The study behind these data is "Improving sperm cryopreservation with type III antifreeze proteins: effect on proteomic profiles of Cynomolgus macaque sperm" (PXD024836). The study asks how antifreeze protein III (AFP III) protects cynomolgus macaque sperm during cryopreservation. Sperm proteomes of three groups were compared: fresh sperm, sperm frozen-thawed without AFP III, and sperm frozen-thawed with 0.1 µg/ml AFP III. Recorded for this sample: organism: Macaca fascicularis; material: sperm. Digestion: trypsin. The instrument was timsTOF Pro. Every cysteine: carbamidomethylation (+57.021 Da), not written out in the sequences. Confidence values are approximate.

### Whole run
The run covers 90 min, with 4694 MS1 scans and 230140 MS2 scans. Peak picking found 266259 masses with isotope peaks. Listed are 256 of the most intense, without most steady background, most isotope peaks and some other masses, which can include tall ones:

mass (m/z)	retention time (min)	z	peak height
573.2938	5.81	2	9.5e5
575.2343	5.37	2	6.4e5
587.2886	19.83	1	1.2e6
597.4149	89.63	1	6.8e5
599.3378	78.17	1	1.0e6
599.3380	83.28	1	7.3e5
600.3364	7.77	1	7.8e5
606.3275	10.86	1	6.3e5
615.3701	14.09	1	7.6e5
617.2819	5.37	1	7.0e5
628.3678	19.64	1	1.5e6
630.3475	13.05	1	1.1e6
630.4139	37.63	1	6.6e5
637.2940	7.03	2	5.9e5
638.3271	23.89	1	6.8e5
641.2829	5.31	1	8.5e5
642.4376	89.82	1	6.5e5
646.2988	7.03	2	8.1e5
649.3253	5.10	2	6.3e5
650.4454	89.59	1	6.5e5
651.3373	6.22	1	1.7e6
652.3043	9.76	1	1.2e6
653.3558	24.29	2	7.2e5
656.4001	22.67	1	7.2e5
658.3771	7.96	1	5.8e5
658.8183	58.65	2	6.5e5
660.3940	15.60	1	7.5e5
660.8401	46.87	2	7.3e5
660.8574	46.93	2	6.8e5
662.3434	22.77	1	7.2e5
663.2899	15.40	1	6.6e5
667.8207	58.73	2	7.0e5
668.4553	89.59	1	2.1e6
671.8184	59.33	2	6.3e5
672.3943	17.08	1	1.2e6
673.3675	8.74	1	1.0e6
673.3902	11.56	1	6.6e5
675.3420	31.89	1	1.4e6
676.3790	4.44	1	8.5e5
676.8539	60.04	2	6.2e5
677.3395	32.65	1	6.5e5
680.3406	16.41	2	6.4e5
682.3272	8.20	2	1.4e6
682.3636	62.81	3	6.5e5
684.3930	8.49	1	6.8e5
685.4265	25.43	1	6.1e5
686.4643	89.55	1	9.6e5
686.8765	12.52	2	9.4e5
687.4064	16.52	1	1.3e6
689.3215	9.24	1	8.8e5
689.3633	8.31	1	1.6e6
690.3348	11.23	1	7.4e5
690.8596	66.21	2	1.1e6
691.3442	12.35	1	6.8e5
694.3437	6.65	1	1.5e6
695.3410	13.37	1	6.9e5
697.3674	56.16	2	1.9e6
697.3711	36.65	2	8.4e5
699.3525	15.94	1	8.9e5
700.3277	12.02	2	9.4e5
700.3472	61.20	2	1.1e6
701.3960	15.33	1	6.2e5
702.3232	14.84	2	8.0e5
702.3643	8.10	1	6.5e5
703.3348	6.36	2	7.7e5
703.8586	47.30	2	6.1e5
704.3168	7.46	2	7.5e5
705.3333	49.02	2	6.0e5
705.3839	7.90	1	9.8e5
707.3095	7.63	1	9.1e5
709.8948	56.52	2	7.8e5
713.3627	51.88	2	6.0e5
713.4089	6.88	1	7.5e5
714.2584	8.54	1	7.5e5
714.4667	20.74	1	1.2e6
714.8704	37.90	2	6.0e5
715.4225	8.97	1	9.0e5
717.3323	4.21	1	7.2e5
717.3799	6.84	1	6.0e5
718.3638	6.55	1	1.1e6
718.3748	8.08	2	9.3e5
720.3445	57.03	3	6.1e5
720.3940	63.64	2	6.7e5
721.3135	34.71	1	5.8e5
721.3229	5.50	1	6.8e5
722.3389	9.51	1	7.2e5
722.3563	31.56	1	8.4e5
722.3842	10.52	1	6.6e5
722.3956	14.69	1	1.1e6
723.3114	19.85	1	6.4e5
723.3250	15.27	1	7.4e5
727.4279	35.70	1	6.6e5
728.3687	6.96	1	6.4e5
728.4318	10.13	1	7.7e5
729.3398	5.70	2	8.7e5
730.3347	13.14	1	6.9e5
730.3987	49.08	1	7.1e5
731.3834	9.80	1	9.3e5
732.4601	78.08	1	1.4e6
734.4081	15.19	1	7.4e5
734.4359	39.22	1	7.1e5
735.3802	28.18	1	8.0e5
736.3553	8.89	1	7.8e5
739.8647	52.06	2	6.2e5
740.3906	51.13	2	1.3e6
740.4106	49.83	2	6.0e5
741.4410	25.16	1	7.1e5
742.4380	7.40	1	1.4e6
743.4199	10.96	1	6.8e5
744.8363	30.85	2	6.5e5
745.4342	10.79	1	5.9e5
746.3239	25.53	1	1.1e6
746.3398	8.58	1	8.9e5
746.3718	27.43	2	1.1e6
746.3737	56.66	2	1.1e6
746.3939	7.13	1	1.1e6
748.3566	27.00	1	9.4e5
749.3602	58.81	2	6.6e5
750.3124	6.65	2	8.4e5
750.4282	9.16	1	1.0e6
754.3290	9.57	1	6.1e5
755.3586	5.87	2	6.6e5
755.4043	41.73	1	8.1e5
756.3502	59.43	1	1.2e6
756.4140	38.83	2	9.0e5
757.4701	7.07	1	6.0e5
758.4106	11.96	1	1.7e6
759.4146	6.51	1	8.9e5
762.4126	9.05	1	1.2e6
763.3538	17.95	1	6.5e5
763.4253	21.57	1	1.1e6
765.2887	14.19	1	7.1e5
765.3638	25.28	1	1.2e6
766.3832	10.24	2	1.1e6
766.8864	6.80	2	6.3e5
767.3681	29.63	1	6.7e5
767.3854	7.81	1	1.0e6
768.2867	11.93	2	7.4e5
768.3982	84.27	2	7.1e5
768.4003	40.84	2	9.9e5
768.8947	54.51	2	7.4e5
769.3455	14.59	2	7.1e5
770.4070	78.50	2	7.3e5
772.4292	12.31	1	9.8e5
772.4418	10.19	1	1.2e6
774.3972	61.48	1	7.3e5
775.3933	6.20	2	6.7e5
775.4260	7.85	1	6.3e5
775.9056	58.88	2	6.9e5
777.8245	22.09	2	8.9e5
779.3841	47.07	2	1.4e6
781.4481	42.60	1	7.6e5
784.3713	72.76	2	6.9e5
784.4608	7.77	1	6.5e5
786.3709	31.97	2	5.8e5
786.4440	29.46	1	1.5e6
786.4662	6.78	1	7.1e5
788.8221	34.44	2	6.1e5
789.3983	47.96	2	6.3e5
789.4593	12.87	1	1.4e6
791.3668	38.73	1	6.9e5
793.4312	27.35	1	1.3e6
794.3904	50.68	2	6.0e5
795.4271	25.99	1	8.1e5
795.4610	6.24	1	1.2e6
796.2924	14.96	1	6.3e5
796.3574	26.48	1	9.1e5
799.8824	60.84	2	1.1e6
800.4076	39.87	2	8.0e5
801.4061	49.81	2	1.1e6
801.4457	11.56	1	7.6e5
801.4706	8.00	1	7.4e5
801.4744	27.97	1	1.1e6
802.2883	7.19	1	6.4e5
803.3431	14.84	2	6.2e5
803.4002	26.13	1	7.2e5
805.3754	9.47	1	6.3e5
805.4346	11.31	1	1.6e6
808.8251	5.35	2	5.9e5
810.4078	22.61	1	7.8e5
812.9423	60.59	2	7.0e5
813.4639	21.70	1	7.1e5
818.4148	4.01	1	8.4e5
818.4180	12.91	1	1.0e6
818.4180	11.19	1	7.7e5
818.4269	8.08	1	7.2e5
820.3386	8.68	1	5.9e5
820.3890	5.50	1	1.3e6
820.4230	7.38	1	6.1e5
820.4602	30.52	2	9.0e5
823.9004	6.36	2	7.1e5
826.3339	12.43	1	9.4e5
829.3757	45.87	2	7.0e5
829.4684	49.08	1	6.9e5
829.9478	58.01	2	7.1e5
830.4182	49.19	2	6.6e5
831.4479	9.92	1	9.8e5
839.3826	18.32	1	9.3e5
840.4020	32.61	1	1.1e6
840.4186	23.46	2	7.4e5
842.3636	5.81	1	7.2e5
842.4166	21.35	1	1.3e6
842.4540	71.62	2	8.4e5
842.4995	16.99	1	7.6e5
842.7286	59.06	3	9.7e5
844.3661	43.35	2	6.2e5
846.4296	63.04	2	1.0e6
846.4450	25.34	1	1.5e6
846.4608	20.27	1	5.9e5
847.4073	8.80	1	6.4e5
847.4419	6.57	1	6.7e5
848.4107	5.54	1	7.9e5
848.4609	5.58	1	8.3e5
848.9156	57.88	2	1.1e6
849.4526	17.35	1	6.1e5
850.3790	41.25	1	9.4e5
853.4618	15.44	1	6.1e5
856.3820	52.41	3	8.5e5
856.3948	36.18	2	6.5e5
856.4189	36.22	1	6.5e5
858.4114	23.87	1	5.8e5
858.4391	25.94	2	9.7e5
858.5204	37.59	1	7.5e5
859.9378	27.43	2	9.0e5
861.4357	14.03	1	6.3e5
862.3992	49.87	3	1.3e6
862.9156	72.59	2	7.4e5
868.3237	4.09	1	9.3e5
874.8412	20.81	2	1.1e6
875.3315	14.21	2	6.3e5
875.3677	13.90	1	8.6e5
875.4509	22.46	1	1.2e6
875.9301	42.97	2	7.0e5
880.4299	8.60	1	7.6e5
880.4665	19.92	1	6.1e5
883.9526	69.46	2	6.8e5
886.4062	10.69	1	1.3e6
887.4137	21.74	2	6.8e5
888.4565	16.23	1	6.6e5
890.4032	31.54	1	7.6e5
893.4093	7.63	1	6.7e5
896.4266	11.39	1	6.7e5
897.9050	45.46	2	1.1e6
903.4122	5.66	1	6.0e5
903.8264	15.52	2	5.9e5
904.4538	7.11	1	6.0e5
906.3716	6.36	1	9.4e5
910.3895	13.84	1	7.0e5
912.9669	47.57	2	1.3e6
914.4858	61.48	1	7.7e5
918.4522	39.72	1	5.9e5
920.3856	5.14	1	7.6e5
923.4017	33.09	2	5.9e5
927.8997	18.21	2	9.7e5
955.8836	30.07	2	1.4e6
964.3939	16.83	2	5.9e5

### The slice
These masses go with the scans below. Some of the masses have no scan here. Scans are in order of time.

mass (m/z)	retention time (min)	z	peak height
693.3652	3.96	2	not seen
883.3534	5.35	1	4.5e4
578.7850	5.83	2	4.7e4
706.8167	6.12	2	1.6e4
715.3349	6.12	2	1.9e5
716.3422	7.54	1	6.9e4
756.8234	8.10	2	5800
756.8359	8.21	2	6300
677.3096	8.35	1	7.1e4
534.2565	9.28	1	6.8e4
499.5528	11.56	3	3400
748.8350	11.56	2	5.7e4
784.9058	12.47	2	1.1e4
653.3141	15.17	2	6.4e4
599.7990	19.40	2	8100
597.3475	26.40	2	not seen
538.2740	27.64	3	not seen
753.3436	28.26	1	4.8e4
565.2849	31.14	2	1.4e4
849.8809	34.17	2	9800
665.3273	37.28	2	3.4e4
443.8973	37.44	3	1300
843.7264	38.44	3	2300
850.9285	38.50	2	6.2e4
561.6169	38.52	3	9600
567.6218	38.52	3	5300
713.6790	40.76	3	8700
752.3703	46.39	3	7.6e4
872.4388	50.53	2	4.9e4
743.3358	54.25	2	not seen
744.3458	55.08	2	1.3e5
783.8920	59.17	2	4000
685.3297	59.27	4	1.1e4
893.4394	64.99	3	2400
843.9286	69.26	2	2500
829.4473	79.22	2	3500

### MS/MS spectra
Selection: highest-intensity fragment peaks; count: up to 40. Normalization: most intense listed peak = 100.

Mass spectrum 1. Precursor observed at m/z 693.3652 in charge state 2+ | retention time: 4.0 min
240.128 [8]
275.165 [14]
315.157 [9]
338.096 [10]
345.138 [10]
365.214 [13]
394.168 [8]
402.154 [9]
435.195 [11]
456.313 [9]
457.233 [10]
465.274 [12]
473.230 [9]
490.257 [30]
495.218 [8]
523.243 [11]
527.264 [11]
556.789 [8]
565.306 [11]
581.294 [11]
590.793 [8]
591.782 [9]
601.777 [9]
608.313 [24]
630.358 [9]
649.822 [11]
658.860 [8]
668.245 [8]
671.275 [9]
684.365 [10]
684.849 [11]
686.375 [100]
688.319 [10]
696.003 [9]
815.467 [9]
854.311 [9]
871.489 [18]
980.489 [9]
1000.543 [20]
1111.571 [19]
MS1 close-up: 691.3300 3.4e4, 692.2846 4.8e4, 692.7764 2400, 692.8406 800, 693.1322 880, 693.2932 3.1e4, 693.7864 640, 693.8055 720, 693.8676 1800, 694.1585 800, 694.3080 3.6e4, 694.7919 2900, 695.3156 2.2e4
Likeliest peptide: AVSQEGKPVTNQK
Match confidence: very high, 99%
Peak assignments: b3-H2O = 240.128 | y2 = 275.165 | int SQE = 345.138 | y4-NH3 = 473.230 | y4 = 490.257 | y11^2 = 608.313 | precursor-H2O^2 = 684.365 | precursor-NH3^2 = 684.849 | y6 = 686.375 | y8 = 871.489 | b10-NH3 = 980.489 | b11 = 1111.571

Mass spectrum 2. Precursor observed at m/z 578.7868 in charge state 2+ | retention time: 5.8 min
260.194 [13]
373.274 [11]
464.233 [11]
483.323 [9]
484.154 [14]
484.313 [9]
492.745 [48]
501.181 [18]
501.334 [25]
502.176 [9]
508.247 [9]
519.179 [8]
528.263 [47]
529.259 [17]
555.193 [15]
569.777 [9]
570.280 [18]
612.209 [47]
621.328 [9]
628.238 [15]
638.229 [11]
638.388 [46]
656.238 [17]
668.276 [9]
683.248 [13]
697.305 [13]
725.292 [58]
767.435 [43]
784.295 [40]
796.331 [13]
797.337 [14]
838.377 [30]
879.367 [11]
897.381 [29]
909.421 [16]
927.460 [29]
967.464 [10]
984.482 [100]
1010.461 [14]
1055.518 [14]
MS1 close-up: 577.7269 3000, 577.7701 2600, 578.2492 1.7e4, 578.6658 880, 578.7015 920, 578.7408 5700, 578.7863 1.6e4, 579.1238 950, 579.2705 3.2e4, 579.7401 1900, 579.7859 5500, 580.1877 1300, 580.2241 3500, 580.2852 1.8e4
Likeliest peptide: TAGCEHQLLK
Match confidence: very high, 99%
Peak assignments: y2 = 260.194 | y3 = 373.274 | y7^2 = 464.233 | y4-H2O = 483.323 | int GCEH = 484.154 | y8^2 = 492.745 | y4 = 501.334 | int EHQL = 508.247 | b5 = 519.179 | y9^2 = 528.263 | int CEHQ = 555.193 | precursor-H2O^2 = 569.777 | b6-H2O = 638.229 | y5 = 638.388 | b6 = 656.238 | y6 = 767.435 | b7 = 784.295 | b8-H2O = 879.367 | b8 = 897.381 | y7 = 927.460 | y8-NH3 = 967.464 | y8 = 984.482 | b9 = 1010.461 | y9 = 1055.518

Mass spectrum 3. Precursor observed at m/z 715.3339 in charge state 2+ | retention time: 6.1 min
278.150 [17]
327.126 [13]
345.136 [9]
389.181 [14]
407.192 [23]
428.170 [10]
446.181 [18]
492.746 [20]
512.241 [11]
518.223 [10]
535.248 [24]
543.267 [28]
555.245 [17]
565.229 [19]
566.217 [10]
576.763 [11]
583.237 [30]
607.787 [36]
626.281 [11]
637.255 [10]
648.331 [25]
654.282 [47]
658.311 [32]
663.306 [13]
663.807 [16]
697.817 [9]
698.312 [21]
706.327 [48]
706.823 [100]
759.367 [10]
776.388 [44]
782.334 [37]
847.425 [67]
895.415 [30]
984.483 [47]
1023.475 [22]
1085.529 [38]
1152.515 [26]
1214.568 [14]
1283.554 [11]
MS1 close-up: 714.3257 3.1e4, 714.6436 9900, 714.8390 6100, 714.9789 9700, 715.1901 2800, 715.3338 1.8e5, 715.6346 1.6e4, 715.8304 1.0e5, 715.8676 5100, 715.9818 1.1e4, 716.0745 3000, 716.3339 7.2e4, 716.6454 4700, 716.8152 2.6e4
Likeliest peptide: NTETHAQLQEMK
Match confidence: very high, 99%
Peak assignments: y2 = 278.150 | b3-H2O = 327.126 | b3 = 345.136 | y3-H2O = 389.181 | y3 = 407.192 | b4-H2O = 428.170 | b4 = 446.181 | y8^2 = 492.746 | b9^2 = 512.241 | y4-NH3 = 518.223 | y4 = 535.248 | y9^2 = 543.267 | a5 = 555.245 | b5-H2O = 565.229 | b5-NH3 = 566.217 | b10^2 = 576.763 | b5 = 583.237 | y10^2 = 607.787 | a6 = 626.281 | b6-NH3 = 637.255 | y5 = 648.331 | b6 = 654.282 | y11^2 = 658.311 | precursor-H2O^2 = 706.327 | precursor-NH3^2 = 706.823 | y6-NH3 = 759.367 | y6 = 776.388 | b7 = 782.334 | y7 = 847.425 | b8 = 895.415 | y8 = 984.483 | b9 = 1023.475 | y9 = 1085.529 | b10 = 1152.515 | y10 = 1214.568 | b11 = 1283.554

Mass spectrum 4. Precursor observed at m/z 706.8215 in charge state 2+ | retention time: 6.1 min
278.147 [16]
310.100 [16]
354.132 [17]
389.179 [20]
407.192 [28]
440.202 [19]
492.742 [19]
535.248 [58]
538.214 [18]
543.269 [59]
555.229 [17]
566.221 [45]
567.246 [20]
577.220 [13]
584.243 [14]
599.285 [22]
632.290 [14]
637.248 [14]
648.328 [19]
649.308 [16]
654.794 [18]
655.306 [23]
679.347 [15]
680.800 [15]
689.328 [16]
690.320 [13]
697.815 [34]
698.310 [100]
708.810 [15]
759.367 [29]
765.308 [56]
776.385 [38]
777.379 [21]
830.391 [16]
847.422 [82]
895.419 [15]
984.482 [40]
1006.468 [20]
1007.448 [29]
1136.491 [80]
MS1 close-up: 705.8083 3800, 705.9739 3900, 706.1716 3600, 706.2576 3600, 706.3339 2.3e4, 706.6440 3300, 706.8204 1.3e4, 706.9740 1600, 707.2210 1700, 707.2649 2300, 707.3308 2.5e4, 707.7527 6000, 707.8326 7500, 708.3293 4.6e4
Against scan 3, the neutral mass is about 17.02 Da lighter. Recurring here: that scan's y3, y4, y5, y6, y7, y8, y8^2 and y9^2. Shifted by that mass: that scan's b5 to 566.221, b6 to 637.248, b7 to 765.308.
Likeliest peptide: N(-nh3)TETHAQLQEMK
Match confidence: moderate, 70%
Peak assignments: y2 = 278.147 | b3-H2O = 310.100 | y3-H2O = 389.179 | y3 = 407.192 | y8^2 = 492.742 | y4 = 535.248 | y9^2 = 543.269 | b5 = 566.221 | b6 = 637.248 | y5 = 648.328 | y11-H2O^2 = 649.308 | precursor-H2O^2 = 697.815 | precursor-NH3^2 = 698.310 | y6-NH3 = 759.367 | b7 = 765.308 | y6 = 776.385 | y7-NH3 = 830.391 | y7 = 847.422 | y8 = 984.482

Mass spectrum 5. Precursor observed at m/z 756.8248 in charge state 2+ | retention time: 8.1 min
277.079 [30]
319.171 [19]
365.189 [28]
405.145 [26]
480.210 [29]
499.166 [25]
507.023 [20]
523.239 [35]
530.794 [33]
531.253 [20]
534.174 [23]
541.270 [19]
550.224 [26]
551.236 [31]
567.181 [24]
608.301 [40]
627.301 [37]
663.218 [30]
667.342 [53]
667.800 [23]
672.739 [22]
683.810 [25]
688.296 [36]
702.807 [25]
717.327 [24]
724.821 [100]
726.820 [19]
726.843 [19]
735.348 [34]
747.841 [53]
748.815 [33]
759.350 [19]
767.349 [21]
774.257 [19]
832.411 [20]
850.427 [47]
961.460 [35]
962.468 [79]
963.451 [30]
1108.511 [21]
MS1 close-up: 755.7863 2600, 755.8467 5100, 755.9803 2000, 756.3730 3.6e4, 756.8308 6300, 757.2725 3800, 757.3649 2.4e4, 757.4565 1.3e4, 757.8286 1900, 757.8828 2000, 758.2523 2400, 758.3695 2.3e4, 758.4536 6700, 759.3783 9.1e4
Likeliest peptide: M(ox)EQEEELKDMSK
Match confidence: high, 90%
Peak assignments: b2 = 277.079 | y3 = 365.189 | b3 = 405.145 | y4 = 480.210 | b4 = 534.174 | y5 = 608.301 | b5 = 663.218 | b6-H2O = 774.257 | y7-H2O = 832.411 | y7 = 850.427 | y8-H2O = 961.460 | y9 = 1108.511

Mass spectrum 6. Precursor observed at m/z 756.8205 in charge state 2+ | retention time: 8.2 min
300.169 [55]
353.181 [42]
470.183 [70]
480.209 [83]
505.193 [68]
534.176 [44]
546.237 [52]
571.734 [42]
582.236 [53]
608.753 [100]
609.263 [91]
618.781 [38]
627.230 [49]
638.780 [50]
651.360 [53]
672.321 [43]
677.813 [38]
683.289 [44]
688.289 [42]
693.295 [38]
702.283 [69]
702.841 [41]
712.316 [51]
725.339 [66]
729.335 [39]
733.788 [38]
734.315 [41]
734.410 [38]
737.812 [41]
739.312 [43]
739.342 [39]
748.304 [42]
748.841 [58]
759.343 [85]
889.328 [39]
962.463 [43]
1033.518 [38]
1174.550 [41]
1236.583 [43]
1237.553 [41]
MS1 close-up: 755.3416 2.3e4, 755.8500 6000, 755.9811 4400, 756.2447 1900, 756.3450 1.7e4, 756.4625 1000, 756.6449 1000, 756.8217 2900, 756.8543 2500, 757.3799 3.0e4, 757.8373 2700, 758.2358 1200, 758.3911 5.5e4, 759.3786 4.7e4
Likeliest peptide: M(ox)EQEEELKDMSK
Match confidence: high, 90%
Peak assignments: y4 = 480.209 | b4 = 534.176 | y10^2 = 618.781 | precursor-NH3^2 = 748.304 | y8-NH3 = 962.463 | y10 = 1236.583

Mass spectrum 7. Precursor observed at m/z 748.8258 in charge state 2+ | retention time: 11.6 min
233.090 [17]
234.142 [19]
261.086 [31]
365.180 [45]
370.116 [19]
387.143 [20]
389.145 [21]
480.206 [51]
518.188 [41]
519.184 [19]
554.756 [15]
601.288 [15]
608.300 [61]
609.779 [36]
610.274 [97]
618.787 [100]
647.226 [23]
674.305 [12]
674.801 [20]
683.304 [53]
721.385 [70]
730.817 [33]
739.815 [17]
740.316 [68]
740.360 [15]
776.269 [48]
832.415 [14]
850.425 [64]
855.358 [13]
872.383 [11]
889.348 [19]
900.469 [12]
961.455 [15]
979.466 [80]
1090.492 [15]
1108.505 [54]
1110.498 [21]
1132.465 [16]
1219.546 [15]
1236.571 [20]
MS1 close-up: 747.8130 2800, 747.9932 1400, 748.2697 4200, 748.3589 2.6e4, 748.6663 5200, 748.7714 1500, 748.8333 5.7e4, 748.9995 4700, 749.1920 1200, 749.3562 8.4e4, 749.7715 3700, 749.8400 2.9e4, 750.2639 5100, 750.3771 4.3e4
Against scan 6, this peptide measures about 15.99 Da lighter. The peaks in common include scan 6's y4, y10 and y10^2. Shifted by that mass: that scan's b4 to 518.188.
Likeliest peptide: MEQEEELKDMSK
Match confidence: very high, 99%
Peak assignments: a2 = 233.090 | y2 = 234.142 | b2 = 261.086 | y3 = 365.180 | b3 = 389.145 | y4 = 480.206 | b4 = 518.188 | y9^2 = 554.756 | y5 = 608.300 | y10-H2O^2 = 609.779 | y10-NH3^2 = 610.274 | y10^2 = 618.787 | b5 = 647.226 | y11-H2O^2 = 674.305 | y11-NH3^2 = 674.801 | y11^2 = 683.304 | y6 = 721.385 | precursor-H2O^2 = 739.815 | precursor-NH3^2 = 740.316 | b6 = 776.269 | y7-H2O = 832.415 | y7 = 850.425 | b7 = 889.348 | y8-H2O = 961.455 | y8 = 979.466 | y9-H2O = 1090.492 | y9 = 1108.505 | b9 = 1132.465 | y10-NH3 = 1219.546 | y10 = 1236.571

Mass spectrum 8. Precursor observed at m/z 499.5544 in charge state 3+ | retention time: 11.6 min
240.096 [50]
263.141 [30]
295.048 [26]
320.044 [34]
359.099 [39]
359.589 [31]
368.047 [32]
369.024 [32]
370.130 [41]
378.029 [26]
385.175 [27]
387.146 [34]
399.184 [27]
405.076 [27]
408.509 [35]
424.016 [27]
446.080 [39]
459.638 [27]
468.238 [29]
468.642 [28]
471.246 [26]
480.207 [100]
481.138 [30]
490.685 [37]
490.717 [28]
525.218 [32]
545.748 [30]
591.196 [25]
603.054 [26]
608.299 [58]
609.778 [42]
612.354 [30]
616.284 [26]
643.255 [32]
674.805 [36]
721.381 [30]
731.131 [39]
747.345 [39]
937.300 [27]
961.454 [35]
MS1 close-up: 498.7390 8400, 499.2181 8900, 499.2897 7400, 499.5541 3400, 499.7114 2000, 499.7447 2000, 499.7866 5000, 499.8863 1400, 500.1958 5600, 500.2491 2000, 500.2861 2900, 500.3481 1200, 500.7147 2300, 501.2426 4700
Same neutral mass as scan 7, at another charge and at about the same time. Recurring here: scan 7's y4, y5 and y6.
Likeliest peptide: MEQEEELKDMSK
Match confidence: high, 90%
Peak assignments: y4 = 480.207 | y9-H2O^2 = 545.748 | y5 = 608.299 | y10-H2O^2 = 609.778 | y11-NH3^2 = 674.805 | y6 = 721.381 | y8-H2O = 961.454

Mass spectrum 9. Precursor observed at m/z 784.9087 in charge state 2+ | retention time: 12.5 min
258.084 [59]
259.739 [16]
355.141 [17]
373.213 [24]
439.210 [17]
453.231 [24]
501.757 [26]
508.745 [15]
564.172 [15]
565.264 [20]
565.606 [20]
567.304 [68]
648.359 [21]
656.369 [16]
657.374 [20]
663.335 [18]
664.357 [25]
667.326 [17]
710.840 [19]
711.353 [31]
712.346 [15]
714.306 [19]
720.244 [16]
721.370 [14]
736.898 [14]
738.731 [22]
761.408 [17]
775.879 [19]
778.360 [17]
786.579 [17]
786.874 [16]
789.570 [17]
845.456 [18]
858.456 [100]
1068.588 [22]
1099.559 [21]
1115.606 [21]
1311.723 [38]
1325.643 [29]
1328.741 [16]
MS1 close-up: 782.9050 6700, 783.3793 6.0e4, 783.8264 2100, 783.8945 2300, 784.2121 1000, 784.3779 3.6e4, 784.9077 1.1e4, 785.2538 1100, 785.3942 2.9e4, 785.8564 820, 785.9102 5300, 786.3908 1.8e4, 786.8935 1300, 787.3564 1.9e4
Likeliest peptide: PCPVTRPPPPPEPK
Match confidence: very high, 99%
Peak assignments: b2 = 258.084 | b3 = 355.141 | b8^2 = 453.231 | b9^2 = 501.757 | y5 = 567.304 | y12^2 = 656.369 | b12^2 = 663.335 | y6 = 664.357 | b6 = 711.353 | y7 = 761.408 | y8 = 858.456 | b10 = 1099.559 | y10 = 1115.606 | y12 = 1311.723 | b12 = 1325.643

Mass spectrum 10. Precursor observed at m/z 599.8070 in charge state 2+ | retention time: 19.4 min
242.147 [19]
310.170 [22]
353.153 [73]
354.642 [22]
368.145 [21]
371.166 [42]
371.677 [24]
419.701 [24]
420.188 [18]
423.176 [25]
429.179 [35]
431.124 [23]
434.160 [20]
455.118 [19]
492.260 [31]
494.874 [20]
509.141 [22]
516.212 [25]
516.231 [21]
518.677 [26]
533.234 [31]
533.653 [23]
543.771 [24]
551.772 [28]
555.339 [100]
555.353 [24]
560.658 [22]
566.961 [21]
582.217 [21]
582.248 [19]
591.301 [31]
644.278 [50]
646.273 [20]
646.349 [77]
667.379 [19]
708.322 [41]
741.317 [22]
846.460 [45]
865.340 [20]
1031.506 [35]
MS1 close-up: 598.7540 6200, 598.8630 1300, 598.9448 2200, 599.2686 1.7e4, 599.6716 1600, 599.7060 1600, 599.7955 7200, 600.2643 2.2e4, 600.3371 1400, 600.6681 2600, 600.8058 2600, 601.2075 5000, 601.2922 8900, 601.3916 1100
Likeliest peptide: TNHYQPPLTK
Match confidence: very high, 99%
Peak assignments: b3 = 353.153 | b6^2 = 371.166 | b7^2 = 419.701 | y8^2 = 492.260 | b4 = 516.212 | y5 = 555.353 | precursor-NH3^2 = 591.301 | b5 = 644.278 | b6 = 741.317 | y7 = 846.460

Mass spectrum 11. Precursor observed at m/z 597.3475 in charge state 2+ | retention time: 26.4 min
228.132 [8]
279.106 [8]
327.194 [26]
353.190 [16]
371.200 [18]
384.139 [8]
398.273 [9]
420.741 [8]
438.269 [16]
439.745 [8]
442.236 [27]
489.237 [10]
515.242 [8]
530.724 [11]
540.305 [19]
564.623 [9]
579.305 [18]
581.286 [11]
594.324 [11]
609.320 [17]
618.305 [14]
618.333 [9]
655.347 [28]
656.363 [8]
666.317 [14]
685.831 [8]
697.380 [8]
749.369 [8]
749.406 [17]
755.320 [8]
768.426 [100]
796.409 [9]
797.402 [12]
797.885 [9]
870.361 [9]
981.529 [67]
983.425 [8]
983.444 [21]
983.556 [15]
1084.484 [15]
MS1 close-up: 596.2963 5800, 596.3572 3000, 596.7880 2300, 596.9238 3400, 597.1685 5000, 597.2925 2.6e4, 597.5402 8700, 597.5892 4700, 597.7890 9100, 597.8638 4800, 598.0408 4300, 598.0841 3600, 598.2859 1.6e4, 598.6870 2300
Likeliest peptide: VINVLNVAHSK
Match confidence: very high, 99%
Peak assignments: b3 = 327.194 | y3-H2O = 353.190 | y3 = 371.200 | y4 = 442.236 | y6 = 655.347 | y7 = 768.426 | y9 = 981.529

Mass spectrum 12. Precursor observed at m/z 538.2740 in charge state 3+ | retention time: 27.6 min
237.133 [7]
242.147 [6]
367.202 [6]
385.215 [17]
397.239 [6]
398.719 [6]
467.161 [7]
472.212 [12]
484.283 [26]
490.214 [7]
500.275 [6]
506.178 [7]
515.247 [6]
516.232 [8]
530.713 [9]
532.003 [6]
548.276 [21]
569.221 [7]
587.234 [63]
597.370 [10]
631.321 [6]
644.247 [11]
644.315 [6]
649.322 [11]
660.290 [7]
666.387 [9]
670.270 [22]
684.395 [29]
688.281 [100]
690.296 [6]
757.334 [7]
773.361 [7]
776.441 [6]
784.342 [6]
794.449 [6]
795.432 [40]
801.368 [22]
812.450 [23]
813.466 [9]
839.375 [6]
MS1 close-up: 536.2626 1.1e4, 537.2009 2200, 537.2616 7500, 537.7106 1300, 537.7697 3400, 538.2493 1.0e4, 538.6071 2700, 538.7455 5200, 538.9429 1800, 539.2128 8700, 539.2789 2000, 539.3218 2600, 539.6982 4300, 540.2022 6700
Likeliest peptide: RDAEDTLQSLVHTK
Match confidence: very high, 99%
Peak assignments: int VH = 237.133 | int LQ = 242.147 | y3-H2O = 367.202 | y3 = 385.215 | b4 = 472.212 | y4 = 484.283 | b5-H2O = 569.221 | b5 = 587.234 | y5 = 597.370 | a6 = 660.290 | y6-H2O = 666.387 | b6-H2O = 670.270 | y6 = 684.395 | b6 = 688.281 | b7-NH3 = 784.342 | y7-H2O = 794.449 | y7-NH3 = 795.432 | b7 = 801.368 | y7 = 812.450

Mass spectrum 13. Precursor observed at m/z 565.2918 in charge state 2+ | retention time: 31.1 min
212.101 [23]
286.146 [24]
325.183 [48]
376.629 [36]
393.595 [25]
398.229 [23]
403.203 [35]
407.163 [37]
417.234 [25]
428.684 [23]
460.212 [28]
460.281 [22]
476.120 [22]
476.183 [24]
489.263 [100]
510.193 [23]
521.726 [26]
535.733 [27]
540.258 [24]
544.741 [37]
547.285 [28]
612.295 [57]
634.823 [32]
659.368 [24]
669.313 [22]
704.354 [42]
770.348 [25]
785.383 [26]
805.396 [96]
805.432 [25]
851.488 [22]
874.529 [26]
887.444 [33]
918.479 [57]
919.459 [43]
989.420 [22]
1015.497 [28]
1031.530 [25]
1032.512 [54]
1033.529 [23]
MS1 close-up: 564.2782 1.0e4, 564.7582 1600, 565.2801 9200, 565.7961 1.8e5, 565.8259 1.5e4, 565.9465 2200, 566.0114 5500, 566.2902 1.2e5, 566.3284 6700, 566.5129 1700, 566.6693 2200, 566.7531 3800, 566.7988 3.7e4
Likeliest peptide: PNLTSQLNDK
Match confidence: very high, 99%
Peak assignments: b2 = 212.101 | b3 = 325.183 | y7^2 = 403.203 | y4 = 489.263 | y6 = 704.354 | y7 = 805.396 | y8 = 918.479 | y9-NH3 = 1015.497 | y9 = 1032.512

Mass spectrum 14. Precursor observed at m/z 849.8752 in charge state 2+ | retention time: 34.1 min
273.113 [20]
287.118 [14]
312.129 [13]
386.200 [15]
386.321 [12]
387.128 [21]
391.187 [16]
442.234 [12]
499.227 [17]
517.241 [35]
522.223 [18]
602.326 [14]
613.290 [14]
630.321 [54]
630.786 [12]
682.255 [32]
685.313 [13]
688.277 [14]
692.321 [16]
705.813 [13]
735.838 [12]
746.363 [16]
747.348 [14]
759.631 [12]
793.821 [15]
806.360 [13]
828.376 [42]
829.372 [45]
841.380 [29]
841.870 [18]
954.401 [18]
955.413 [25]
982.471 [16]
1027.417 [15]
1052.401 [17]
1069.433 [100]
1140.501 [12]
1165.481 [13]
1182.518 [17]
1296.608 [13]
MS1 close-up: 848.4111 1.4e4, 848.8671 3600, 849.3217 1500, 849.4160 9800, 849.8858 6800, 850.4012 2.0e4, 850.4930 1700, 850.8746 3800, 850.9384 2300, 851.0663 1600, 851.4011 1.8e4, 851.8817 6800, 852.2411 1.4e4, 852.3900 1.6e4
Likeliest peptide: ANSMLLDTK(carb)CMDTR
Match confidence: low, 40%
Peak assignments: b3 = 273.113 | b4-NH3 = 387.128 | y3 = 391.187 | b5-H2O = 499.227 | b5 = 517.241 | y4 = 522.223 | a6 = 602.326 | b6-NH3 = 613.290 | b6 = 630.321 | y5 = 682.255 | b8-H2O = 828.376 | b8-NH3 = 829.372 | precursor-NH3^2 = 841.380 | y7 = 954.401 | y8-NH3 = 1052.401 | y8 = 1069.433 | y9-NH3 = 1165.481 | y9 = 1182.518

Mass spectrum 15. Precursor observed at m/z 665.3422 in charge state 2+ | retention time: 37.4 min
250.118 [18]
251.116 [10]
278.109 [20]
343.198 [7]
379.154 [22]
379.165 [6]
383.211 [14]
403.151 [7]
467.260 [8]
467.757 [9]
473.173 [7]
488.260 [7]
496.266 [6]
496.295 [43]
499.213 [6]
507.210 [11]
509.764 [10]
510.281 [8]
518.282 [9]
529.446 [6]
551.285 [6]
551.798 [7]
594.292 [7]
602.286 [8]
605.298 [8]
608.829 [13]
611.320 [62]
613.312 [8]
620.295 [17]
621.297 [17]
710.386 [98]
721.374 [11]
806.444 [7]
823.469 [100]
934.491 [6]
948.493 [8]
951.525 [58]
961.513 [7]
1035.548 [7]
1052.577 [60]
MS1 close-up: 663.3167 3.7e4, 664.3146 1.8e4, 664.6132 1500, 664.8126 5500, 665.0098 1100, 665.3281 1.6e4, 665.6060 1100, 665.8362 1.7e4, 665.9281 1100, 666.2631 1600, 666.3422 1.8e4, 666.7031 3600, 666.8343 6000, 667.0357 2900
Likeliest peptide: NYTQLVDLHAR
Match confidence: very high, 99%
Peak assignments: a2 = 250.118 | b2 = 278.109 | b3 = 379.154 | y3 = 383.211 | y8-H2O^2 = 467.260 | y8-NH3^2 = 467.757 | y4 = 496.295 | b4 = 507.210 | y9-NH3^2 = 518.282 | y5-NH3 = 594.292 | b5-H2O = 602.286 | y5 = 611.320 | b5 = 620.295 | y6 = 710.386 | y7-NH3 = 806.444 | y7 = 823.469 | y8-NH3 = 934.491 | y8 = 951.525 | y9-NH3 = 1035.548 | y9 = 1052.577

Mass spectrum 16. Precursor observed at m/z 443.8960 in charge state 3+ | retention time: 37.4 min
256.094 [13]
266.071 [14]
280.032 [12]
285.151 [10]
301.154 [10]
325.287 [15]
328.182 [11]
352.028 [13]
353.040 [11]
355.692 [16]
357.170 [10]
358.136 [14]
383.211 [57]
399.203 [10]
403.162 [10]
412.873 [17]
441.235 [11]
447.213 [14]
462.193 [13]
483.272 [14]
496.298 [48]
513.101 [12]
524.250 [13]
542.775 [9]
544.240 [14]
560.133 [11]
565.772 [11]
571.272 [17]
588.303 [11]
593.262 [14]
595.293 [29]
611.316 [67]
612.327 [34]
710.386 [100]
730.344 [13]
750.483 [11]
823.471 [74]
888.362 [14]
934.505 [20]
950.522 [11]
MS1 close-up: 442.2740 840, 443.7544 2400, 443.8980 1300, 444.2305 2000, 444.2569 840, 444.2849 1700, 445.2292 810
The same neutral mass as scan 15, in a different charge state and at about the same time. The peaks in common include that scan's y3, y4, y5, y6 and y7.
Likeliest peptide: NYTQLVDLHAR
Match confidence: very high, 99%
Peak assignments: int LVD = 328.182 | y6^2 = 355.692 | y3 = 383.211 | y4 = 496.298 | b9^2 = 542.775 | y5 = 611.316 | y6 = 710.386 | y7 = 823.471 | y8-NH3 = 934.505

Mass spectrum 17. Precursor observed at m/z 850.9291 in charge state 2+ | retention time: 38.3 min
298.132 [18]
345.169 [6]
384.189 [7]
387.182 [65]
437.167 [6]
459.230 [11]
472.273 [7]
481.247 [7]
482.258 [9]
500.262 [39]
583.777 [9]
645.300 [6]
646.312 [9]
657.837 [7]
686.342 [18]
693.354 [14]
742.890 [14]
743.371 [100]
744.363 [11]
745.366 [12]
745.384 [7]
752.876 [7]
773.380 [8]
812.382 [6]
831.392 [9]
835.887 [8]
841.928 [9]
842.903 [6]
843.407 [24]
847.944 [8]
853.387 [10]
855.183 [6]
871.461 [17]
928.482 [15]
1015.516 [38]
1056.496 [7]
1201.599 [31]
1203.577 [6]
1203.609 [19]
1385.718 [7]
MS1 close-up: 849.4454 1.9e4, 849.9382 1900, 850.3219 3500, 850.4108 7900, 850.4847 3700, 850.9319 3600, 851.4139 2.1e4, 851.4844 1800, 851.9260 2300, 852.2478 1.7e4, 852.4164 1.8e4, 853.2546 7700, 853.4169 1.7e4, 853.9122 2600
Likeliest peptide: DTVAIWSGKPPLCEK
Match confidence: very high, 99%
Peak assignments: b3-H2O = 298.132 | b4 = 387.182 | int WSGK = 459.230 | a5 = 472.273 | b5-H2O = 482.258 | b5 = 500.262 | y5 = 646.312 | y11^2 = 657.837 | b6 = 686.342 | y12^2 = 693.354 | y13^2 = 742.890 | y6 = 743.371 | a7 = 745.384 | b7 = 773.380 | b8-H2O = 812.382 | precursor-H2O^2 = 841.928 | y7 = 871.461 | y8 = 928.482 | y9 = 1015.516 | y10 = 1201.599 | y12 = 1385.718

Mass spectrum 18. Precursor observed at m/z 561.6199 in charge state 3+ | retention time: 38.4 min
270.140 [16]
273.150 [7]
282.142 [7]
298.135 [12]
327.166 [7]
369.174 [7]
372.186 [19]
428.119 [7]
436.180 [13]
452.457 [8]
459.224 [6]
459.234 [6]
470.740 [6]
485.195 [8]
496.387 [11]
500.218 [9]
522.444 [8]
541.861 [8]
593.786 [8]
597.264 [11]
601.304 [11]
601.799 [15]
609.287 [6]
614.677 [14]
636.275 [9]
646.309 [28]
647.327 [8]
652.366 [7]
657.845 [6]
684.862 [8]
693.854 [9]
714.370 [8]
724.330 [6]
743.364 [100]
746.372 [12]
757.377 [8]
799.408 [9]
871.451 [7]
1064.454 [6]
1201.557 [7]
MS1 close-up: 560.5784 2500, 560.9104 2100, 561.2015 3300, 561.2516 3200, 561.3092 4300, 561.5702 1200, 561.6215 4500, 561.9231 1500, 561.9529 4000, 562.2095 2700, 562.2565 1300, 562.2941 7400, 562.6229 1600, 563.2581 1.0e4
Likeliest peptide: DT(-h2o)VAIWSGKPPLCEK
Match confidence: very low, 25%
Runners-up: D(-h2o)TVAIWSGKPPLCEK (very low, 15%)
Peak assignments for the leading candidate: a3 = 270.140 | int SGK = 273.150 | b3 = 298.135 | b4 = 369.174 | y6^2 = 372.186 | y3 = 436.180 | b9^2 = 470.740 | int PPLCE = 597.264 | y10^2 = 601.304 | y5 = 646.309 | y11^2 = 657.845 | y6 = 743.364 | y7 = 871.451

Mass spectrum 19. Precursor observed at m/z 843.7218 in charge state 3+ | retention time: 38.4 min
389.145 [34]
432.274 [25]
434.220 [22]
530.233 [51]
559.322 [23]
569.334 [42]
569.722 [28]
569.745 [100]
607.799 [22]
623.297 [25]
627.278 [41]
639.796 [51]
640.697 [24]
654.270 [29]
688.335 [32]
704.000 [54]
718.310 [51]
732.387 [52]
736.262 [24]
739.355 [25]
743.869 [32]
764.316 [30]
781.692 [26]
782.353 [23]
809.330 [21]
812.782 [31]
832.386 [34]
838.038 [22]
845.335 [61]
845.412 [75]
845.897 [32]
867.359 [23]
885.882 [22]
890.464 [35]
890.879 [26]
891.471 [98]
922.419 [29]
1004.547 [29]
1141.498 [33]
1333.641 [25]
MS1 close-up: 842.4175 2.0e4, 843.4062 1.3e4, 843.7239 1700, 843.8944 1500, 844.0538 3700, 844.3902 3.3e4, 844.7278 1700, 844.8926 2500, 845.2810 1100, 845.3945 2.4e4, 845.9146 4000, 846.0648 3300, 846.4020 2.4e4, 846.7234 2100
Likeliest peptide: ADFSHNHISEICDLSAYHALTK
Match confidence: high, 90%
Peak assignments: int ICD = 389.145 | y4 = 432.274 | y5 = 569.334 | b10^2 = 569.745 | y11^2 = 639.796 | b6-H2O = 654.270 | y6 = 732.387 | b7 = 809.330 | precursor-NH3^3 = 838.038 | y8 = 890.464 | b16-NH3^2 = 890.879 | b8 = 922.419 | b20^2 = 1141.498

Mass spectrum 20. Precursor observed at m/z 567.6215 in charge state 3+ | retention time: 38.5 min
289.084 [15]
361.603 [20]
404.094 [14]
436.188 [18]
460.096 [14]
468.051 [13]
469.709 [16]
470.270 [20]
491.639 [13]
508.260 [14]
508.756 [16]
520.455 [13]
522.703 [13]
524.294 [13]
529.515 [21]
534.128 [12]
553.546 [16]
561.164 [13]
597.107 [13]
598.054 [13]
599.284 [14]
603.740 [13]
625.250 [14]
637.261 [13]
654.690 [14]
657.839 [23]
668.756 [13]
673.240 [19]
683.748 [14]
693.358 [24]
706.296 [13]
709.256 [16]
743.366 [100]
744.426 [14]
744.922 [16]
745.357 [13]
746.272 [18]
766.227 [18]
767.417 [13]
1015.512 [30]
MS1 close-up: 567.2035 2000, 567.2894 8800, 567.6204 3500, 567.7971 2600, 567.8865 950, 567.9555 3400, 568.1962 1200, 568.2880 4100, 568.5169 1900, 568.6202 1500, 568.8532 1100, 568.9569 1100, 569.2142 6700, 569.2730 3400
The same neutral mass as scan 17, in a different charge state and at about the same time. Shared peaks include scan 17's y6, y9, y11^2 and y12^2.
Likeliest peptide: DTVAIWSGKPPLCEK
Match confidence: high, 90%
Peak assignments: int VAIW = 470.270 | y9^2 = 508.260 | y11^2 = 657.839 | y12^2 = 693.358 | y6 = 743.366 | y9 = 1015.512

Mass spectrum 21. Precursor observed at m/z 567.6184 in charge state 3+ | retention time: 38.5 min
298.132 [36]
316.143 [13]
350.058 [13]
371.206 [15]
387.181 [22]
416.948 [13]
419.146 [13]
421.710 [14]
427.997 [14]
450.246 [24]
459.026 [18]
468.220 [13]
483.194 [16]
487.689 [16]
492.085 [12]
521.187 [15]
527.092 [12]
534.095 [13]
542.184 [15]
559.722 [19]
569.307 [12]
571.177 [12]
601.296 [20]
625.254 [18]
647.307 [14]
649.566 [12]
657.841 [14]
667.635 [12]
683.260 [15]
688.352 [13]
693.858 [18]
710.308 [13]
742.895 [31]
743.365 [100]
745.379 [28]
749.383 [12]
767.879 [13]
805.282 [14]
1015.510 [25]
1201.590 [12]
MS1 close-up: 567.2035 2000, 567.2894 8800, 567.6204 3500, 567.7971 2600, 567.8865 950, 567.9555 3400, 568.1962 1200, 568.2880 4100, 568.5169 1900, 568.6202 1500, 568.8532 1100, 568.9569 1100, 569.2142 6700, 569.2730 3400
The same precursor as scan 20 and at about the same time. Shared peaks include that scan's y6, y9 and y11^2.
Likeliest peptide: DTVAIWSGKPPLCEK
Match confidence: high, 90%
Peak assignments: b3-H2O = 298.132 | b3 = 316.143 | b4 = 387.181 | int PPLC = 468.220 | y10^2 = 601.296 | y11^2 = 657.841 | y13^2 = 742.895 | y6 = 743.365 | y9 = 1015.510 | y10 = 1201.590

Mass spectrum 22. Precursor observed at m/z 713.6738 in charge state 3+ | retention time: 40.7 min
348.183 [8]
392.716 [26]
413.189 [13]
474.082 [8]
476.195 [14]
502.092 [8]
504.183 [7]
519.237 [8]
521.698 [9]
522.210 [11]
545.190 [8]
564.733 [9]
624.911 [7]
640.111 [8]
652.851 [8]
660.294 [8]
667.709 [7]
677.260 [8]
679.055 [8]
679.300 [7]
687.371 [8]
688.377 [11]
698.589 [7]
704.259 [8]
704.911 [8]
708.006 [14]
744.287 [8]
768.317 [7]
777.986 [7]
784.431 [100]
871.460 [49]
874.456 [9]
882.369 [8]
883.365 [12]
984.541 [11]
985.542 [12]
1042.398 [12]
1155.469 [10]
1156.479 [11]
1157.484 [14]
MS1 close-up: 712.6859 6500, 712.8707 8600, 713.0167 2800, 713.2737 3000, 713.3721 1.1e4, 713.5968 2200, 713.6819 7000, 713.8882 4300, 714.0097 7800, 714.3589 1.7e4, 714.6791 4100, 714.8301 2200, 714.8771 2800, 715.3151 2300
Likeliest peptide: FQHPEENCLLSPPVMVNK
Match confidence: high, 90%
Peak assignments: y7^2 = 392.716 | b3 = 413.189 | b8^2 = 521.698 | y6 = 687.371 | precursor-NH3^3 = 708.006 | b6 = 768.317 | y7 = 784.431 | y8 = 871.460 | b7 = 882.369 | y9 = 984.541 | y9 13C = 985.542 | b8 = 1042.398 | b9 = 1155.469 | b9 13C = 1156.479 | b9 13C2 = 1157.484

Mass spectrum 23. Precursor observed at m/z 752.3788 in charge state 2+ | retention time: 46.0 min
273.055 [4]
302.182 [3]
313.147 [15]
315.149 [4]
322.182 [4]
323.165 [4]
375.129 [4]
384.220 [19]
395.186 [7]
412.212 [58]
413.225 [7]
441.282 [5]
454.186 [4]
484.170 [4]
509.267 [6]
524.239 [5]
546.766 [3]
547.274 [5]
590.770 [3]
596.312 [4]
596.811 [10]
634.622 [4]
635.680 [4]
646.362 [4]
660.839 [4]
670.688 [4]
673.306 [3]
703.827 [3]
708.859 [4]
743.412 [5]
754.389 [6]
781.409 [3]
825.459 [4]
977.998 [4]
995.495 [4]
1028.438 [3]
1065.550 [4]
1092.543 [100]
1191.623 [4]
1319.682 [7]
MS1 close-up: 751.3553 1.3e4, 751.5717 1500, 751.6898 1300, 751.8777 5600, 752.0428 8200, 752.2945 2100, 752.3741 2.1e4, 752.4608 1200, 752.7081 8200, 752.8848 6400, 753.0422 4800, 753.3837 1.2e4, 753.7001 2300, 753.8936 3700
Likeliest peptide: SPQVPVTCVDVFR
Match confidence: very high, 99%
Peak assignments: b3 = 313.147 | y2 = 322.182 | int CVD = 375.129 | a4 = 384.220 | b4-NH3 = 395.186 | b4 = 412.212 | b5 = 509.267 | y9^2 = 546.766 | y10^2 = 596.312 | y12^2 = 708.859 | y8 = 995.495 | y9 = 1092.543 | y10 = 1191.623 | y11 = 1319.682

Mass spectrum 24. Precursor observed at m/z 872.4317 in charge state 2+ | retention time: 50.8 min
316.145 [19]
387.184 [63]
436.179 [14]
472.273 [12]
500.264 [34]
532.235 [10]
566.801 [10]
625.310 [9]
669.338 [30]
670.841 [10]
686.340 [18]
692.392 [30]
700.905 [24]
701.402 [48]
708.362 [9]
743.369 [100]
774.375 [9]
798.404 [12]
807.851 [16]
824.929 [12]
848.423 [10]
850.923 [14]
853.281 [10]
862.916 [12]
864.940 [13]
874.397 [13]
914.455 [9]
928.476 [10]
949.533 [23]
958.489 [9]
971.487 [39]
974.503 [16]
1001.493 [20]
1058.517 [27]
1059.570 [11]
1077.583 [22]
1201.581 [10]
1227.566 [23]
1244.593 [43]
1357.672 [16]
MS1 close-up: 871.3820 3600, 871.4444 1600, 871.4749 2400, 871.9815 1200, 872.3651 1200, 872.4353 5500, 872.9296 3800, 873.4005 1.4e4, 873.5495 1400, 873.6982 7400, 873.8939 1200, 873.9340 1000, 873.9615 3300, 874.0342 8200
Against scan 17, the neutral mass is about 43.01 Da heavier. The peaks in common include scan 17's b4, b5, b6 and y6. Shifted by that mass: that scan's y7 to 914.455, y8 to 971.487, y9 to 1058.517, y10 to 1244.593.
Likeliest peptide: DTVAIWSGK(carb)PPLCEK
Match confidence: high, 90%
Peak assignments: b3 = 316.145 | b4 = 387.184 | y3 = 436.179 | a5 = 472.273 | b5 = 500.264 | y4-NH3 = 532.235 | b6 = 686.340 | y6 = 743.369 | y7 = 914.455 | y8 = 971.487 | b9 = 1001.493 | y9 = 1058.517 | y10-NH3 = 1227.566 | y10 = 1244.593 | y11 = 1357.672

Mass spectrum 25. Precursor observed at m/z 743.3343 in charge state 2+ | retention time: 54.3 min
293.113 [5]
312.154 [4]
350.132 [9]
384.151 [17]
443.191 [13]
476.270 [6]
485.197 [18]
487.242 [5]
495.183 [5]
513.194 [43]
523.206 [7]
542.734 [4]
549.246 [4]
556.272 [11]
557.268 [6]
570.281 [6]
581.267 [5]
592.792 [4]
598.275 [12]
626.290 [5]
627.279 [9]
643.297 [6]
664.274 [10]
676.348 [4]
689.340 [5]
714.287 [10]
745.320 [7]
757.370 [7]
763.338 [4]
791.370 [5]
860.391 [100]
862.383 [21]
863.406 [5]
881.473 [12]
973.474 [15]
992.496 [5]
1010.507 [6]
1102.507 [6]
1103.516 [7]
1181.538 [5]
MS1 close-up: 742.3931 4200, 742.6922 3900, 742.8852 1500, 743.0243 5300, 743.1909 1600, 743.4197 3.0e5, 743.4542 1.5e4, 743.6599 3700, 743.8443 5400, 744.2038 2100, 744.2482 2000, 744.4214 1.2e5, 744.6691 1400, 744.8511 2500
Likeliest peptide: YGYEIPVD(-h2o)M(ox)LCK
Match confidence: very low, 30%
Peak assignments: int YE = 293.113 | int GYE = 350.132 | b3 = 384.151 | a4 = 485.197 | y8^2 = 487.242 | b4-H2O = 495.183 | b4 = 513.194 | y4-H2O = 549.246 | y5 = 664.274 | int PVD(-h2o)M(ox)LC = 714.287 | y6-H2O = 745.320 | y6 = 763.338 | y7 = 860.391 | y8 = 973.474 | y9 = 1102.507 | y9 13C = 1103.516

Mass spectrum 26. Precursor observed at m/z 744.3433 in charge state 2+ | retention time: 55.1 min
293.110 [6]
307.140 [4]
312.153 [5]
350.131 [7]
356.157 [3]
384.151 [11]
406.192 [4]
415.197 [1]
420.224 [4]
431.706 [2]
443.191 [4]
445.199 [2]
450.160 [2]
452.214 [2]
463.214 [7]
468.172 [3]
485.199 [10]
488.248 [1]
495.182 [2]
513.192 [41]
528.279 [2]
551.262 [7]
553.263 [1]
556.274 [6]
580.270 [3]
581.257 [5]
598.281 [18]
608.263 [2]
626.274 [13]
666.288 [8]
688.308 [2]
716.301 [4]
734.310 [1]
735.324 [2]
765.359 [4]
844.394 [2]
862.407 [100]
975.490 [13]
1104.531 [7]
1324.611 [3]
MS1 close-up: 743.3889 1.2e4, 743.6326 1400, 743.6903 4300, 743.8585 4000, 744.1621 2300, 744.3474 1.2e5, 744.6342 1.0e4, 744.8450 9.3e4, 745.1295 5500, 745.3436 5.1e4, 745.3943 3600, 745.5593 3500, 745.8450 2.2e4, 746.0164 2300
Likeliest peptide: YGYEIPVDMLCK
Match confidence: very high, 99%
Peak assignments: int YE = 293.110 | y2 = 307.140 | int PVD = 312.153 | int GYE = 350.131 | a3 = 356.157 | b3 = 384.151 | int YEI = 406.192 | y3 = 420.224 | y7^2 = 431.706 | int PVDM = 443.191 | int GYEI = 463.214 | a4 = 485.199 | y8^2 = 488.248 | b4-H2O = 495.182 | b4 = 513.192 | y4 = 551.262 | int PVDML = 556.274 | a5 = 598.281 | b5-H2O = 608.263 | b5 = 626.274 | y5 = 666.288 | int PVDMLC = 716.301 | y6 = 765.359 | y7-H2O = 844.394 | y7 = 862.407 | y8 = 975.490 | y9 = 1104.531 | y11 = 1324.611

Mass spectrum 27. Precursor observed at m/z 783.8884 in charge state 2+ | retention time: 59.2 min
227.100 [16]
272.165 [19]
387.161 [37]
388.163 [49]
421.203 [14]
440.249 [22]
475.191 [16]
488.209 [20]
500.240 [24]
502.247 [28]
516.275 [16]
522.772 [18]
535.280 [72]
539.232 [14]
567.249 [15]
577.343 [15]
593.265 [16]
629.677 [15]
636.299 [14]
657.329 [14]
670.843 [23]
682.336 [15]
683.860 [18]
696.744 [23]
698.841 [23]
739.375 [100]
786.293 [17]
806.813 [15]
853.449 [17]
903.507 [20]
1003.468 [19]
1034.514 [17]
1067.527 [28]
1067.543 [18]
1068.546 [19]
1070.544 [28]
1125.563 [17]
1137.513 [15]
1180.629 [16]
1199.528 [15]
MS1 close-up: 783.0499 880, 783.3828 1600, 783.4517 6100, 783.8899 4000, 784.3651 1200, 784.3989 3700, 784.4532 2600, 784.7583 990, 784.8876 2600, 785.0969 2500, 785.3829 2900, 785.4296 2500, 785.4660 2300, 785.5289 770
Likeliest peptide: AEWISQLGFPQYK
Match confidence: high, 85%
Peak assignments: b3 = 387.161 | y3-NH3 = 421.203 | b4 = 500.240 | y4 = 535.280 | y11^2 = 683.860 | y6 = 739.375 | y9 = 1067.543 | y9 13C = 1068.546 | y10 = 1180.629

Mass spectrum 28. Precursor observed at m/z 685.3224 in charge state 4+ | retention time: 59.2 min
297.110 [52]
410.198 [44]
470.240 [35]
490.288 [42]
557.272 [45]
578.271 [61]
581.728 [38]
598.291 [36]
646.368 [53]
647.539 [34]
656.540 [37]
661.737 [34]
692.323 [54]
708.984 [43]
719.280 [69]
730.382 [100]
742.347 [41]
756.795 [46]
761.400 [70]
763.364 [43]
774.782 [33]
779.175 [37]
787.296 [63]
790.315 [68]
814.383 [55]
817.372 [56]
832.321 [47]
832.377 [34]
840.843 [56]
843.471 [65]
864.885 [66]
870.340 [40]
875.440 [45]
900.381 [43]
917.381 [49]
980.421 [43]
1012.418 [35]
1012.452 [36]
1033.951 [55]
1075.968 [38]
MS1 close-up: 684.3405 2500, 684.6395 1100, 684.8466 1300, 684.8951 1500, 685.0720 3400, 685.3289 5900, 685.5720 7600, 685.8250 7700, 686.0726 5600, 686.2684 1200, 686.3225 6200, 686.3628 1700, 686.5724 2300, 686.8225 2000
Likeliest peptide: unidentified

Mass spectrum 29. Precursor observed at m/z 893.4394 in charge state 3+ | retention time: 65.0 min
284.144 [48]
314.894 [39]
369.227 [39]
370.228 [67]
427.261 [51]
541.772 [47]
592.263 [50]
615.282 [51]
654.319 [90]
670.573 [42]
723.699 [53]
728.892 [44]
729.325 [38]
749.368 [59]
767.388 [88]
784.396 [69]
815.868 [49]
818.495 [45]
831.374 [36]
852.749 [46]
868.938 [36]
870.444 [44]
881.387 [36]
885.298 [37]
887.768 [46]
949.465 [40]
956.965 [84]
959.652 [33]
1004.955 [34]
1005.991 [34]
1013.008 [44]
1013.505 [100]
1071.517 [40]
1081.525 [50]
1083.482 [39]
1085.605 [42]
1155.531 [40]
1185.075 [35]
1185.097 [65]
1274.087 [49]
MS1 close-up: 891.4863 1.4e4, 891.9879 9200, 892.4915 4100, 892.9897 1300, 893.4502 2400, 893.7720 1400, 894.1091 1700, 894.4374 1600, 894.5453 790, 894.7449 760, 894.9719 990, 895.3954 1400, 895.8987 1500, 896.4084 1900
Likeliest peptide: FYTEILN(deam)GLKPAGMAQLTNMDPPR
Match confidence: low, 50%
Peak assignments: y3 = 369.227 | y5 = 615.282 | b5 = 654.319 | y6 = 729.325 | b6-H2O = 749.368 | b6 = 767.388 | y16^2 = 870.444 | precursor-NH3^3 = 887.768 | y19^2 = 1013.008 | y19^2 13C = 1013.505 | y9 = 1071.517 | b21^2 = 1155.531

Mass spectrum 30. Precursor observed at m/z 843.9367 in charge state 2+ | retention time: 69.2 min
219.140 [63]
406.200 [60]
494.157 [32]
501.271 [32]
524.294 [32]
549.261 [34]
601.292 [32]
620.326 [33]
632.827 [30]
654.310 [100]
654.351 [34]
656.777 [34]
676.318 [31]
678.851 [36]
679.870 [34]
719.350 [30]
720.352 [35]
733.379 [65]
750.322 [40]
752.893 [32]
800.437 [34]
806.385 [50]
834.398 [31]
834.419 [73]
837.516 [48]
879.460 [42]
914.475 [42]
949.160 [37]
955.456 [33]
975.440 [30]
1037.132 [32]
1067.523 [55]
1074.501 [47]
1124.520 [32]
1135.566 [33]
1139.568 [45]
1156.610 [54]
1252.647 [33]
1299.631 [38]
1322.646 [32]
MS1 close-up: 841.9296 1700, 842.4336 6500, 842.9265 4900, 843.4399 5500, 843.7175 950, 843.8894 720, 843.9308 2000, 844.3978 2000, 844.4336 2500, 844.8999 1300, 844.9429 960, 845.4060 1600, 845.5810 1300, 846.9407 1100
Likeliest peptide: no reliable match

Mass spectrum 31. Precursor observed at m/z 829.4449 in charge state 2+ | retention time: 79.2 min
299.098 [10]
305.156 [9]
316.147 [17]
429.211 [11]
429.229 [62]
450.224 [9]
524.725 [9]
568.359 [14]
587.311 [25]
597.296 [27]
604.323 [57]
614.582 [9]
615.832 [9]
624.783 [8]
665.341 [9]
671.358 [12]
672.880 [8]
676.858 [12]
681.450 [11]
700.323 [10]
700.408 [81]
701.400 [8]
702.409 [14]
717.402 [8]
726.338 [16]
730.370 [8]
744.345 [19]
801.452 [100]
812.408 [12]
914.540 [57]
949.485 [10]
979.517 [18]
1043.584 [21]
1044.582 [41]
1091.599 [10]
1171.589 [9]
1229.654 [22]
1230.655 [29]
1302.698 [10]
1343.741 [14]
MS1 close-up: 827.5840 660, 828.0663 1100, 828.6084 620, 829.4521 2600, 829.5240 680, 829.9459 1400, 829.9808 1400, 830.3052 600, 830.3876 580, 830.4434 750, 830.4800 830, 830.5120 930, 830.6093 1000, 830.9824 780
Likeliest peptide: ESVIWEITPPALFR
Match confidence: high, 90%
Peak assignments: y2-NH3 = 305.156 | b3 = 316.147 | int IWE = 429.211 | b4 = 429.229 | b5-H2O = 597.296 | y6 = 700.408 | b6-H2O = 726.338 | b6 = 744.345 | y7 = 801.452 | y8 = 914.540 | y9 = 1043.584 | y10 = 1229.654 | y10 13C = 1230.655

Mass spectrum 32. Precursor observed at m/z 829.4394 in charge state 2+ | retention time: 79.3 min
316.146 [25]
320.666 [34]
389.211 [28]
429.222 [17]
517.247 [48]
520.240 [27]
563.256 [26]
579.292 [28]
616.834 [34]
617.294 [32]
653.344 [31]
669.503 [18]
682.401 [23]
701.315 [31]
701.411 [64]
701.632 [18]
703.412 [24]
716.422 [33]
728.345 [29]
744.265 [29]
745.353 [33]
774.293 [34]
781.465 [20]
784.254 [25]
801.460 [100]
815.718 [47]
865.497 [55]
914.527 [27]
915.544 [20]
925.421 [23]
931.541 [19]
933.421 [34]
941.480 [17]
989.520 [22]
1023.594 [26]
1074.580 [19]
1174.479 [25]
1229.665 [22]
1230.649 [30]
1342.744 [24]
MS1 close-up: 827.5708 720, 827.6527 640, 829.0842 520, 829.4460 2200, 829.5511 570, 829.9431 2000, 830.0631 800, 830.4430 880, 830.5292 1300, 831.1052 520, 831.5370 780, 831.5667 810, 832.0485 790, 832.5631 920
The same precursor as scan 31 and at about the same time. Recurring here: scan 31's b3, y7 and y10.
Likeliest peptide: ESVIWEITPPALFR
Match confidence: low, 60%
Peak assignments: b3 = 316.146 | y7 = 801.460 | y10 = 1229.665 | y11 = 1342.744

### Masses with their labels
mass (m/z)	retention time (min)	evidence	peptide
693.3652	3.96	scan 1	AVSQEGKPVTNQK
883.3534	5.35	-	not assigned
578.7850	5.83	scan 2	TAGCEHQLLK
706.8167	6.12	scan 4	N(-nh3)TETHAQLQEMK (uncertain)
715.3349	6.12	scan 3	NTETHAQLQEMK
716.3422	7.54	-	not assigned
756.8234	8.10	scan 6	M(ox)EQEEELKDMSK
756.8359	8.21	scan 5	M(ox)EQEEELKDMSK
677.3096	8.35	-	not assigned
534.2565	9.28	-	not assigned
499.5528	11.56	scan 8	MEQEEELKDMSK
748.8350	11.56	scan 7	MEQEEELKDMSK
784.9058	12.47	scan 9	PCPVTRPPPPPEPK
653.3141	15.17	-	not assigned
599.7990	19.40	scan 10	TNHYQPPLTK
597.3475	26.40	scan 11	VINVLNVAHSK
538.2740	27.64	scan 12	RDAEDTLQSLVHTK
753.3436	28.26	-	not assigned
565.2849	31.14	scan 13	PNLTSQLNDK
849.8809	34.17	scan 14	ANSMLLDTK(carb)CMDTR (only a guess)
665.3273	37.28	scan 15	NYTQLVDLHAR
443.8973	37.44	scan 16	NYTQLVDLHAR
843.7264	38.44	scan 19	ADFSHNHISEICDLSAYHALTK
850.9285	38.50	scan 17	DTVAIWSGKPPLCEK
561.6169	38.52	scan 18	DT(-h2o)VAIWSGKPPLCEK (only a guess)
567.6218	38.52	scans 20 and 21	DTVAIWSGKPPLCEK
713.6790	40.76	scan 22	FQHPEENCLLSPPVMVNK
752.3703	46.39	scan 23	SPQVPVTCVDVFR
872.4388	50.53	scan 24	DTVAIWSGK(carb)PPLCEK
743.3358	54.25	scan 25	YGYEIPVD(-h2o)M(ox)LCK (only a guess)
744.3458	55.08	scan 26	YGYEIPVDMLCK
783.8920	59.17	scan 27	AEWISQLGFPQYK
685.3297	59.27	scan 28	not assigned
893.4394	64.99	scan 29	FYTEILN(deam)GLKPAGMAQLTNMDPPR (uncertain)
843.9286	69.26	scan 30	not assigned
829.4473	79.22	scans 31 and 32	ESVIWEITPPALFR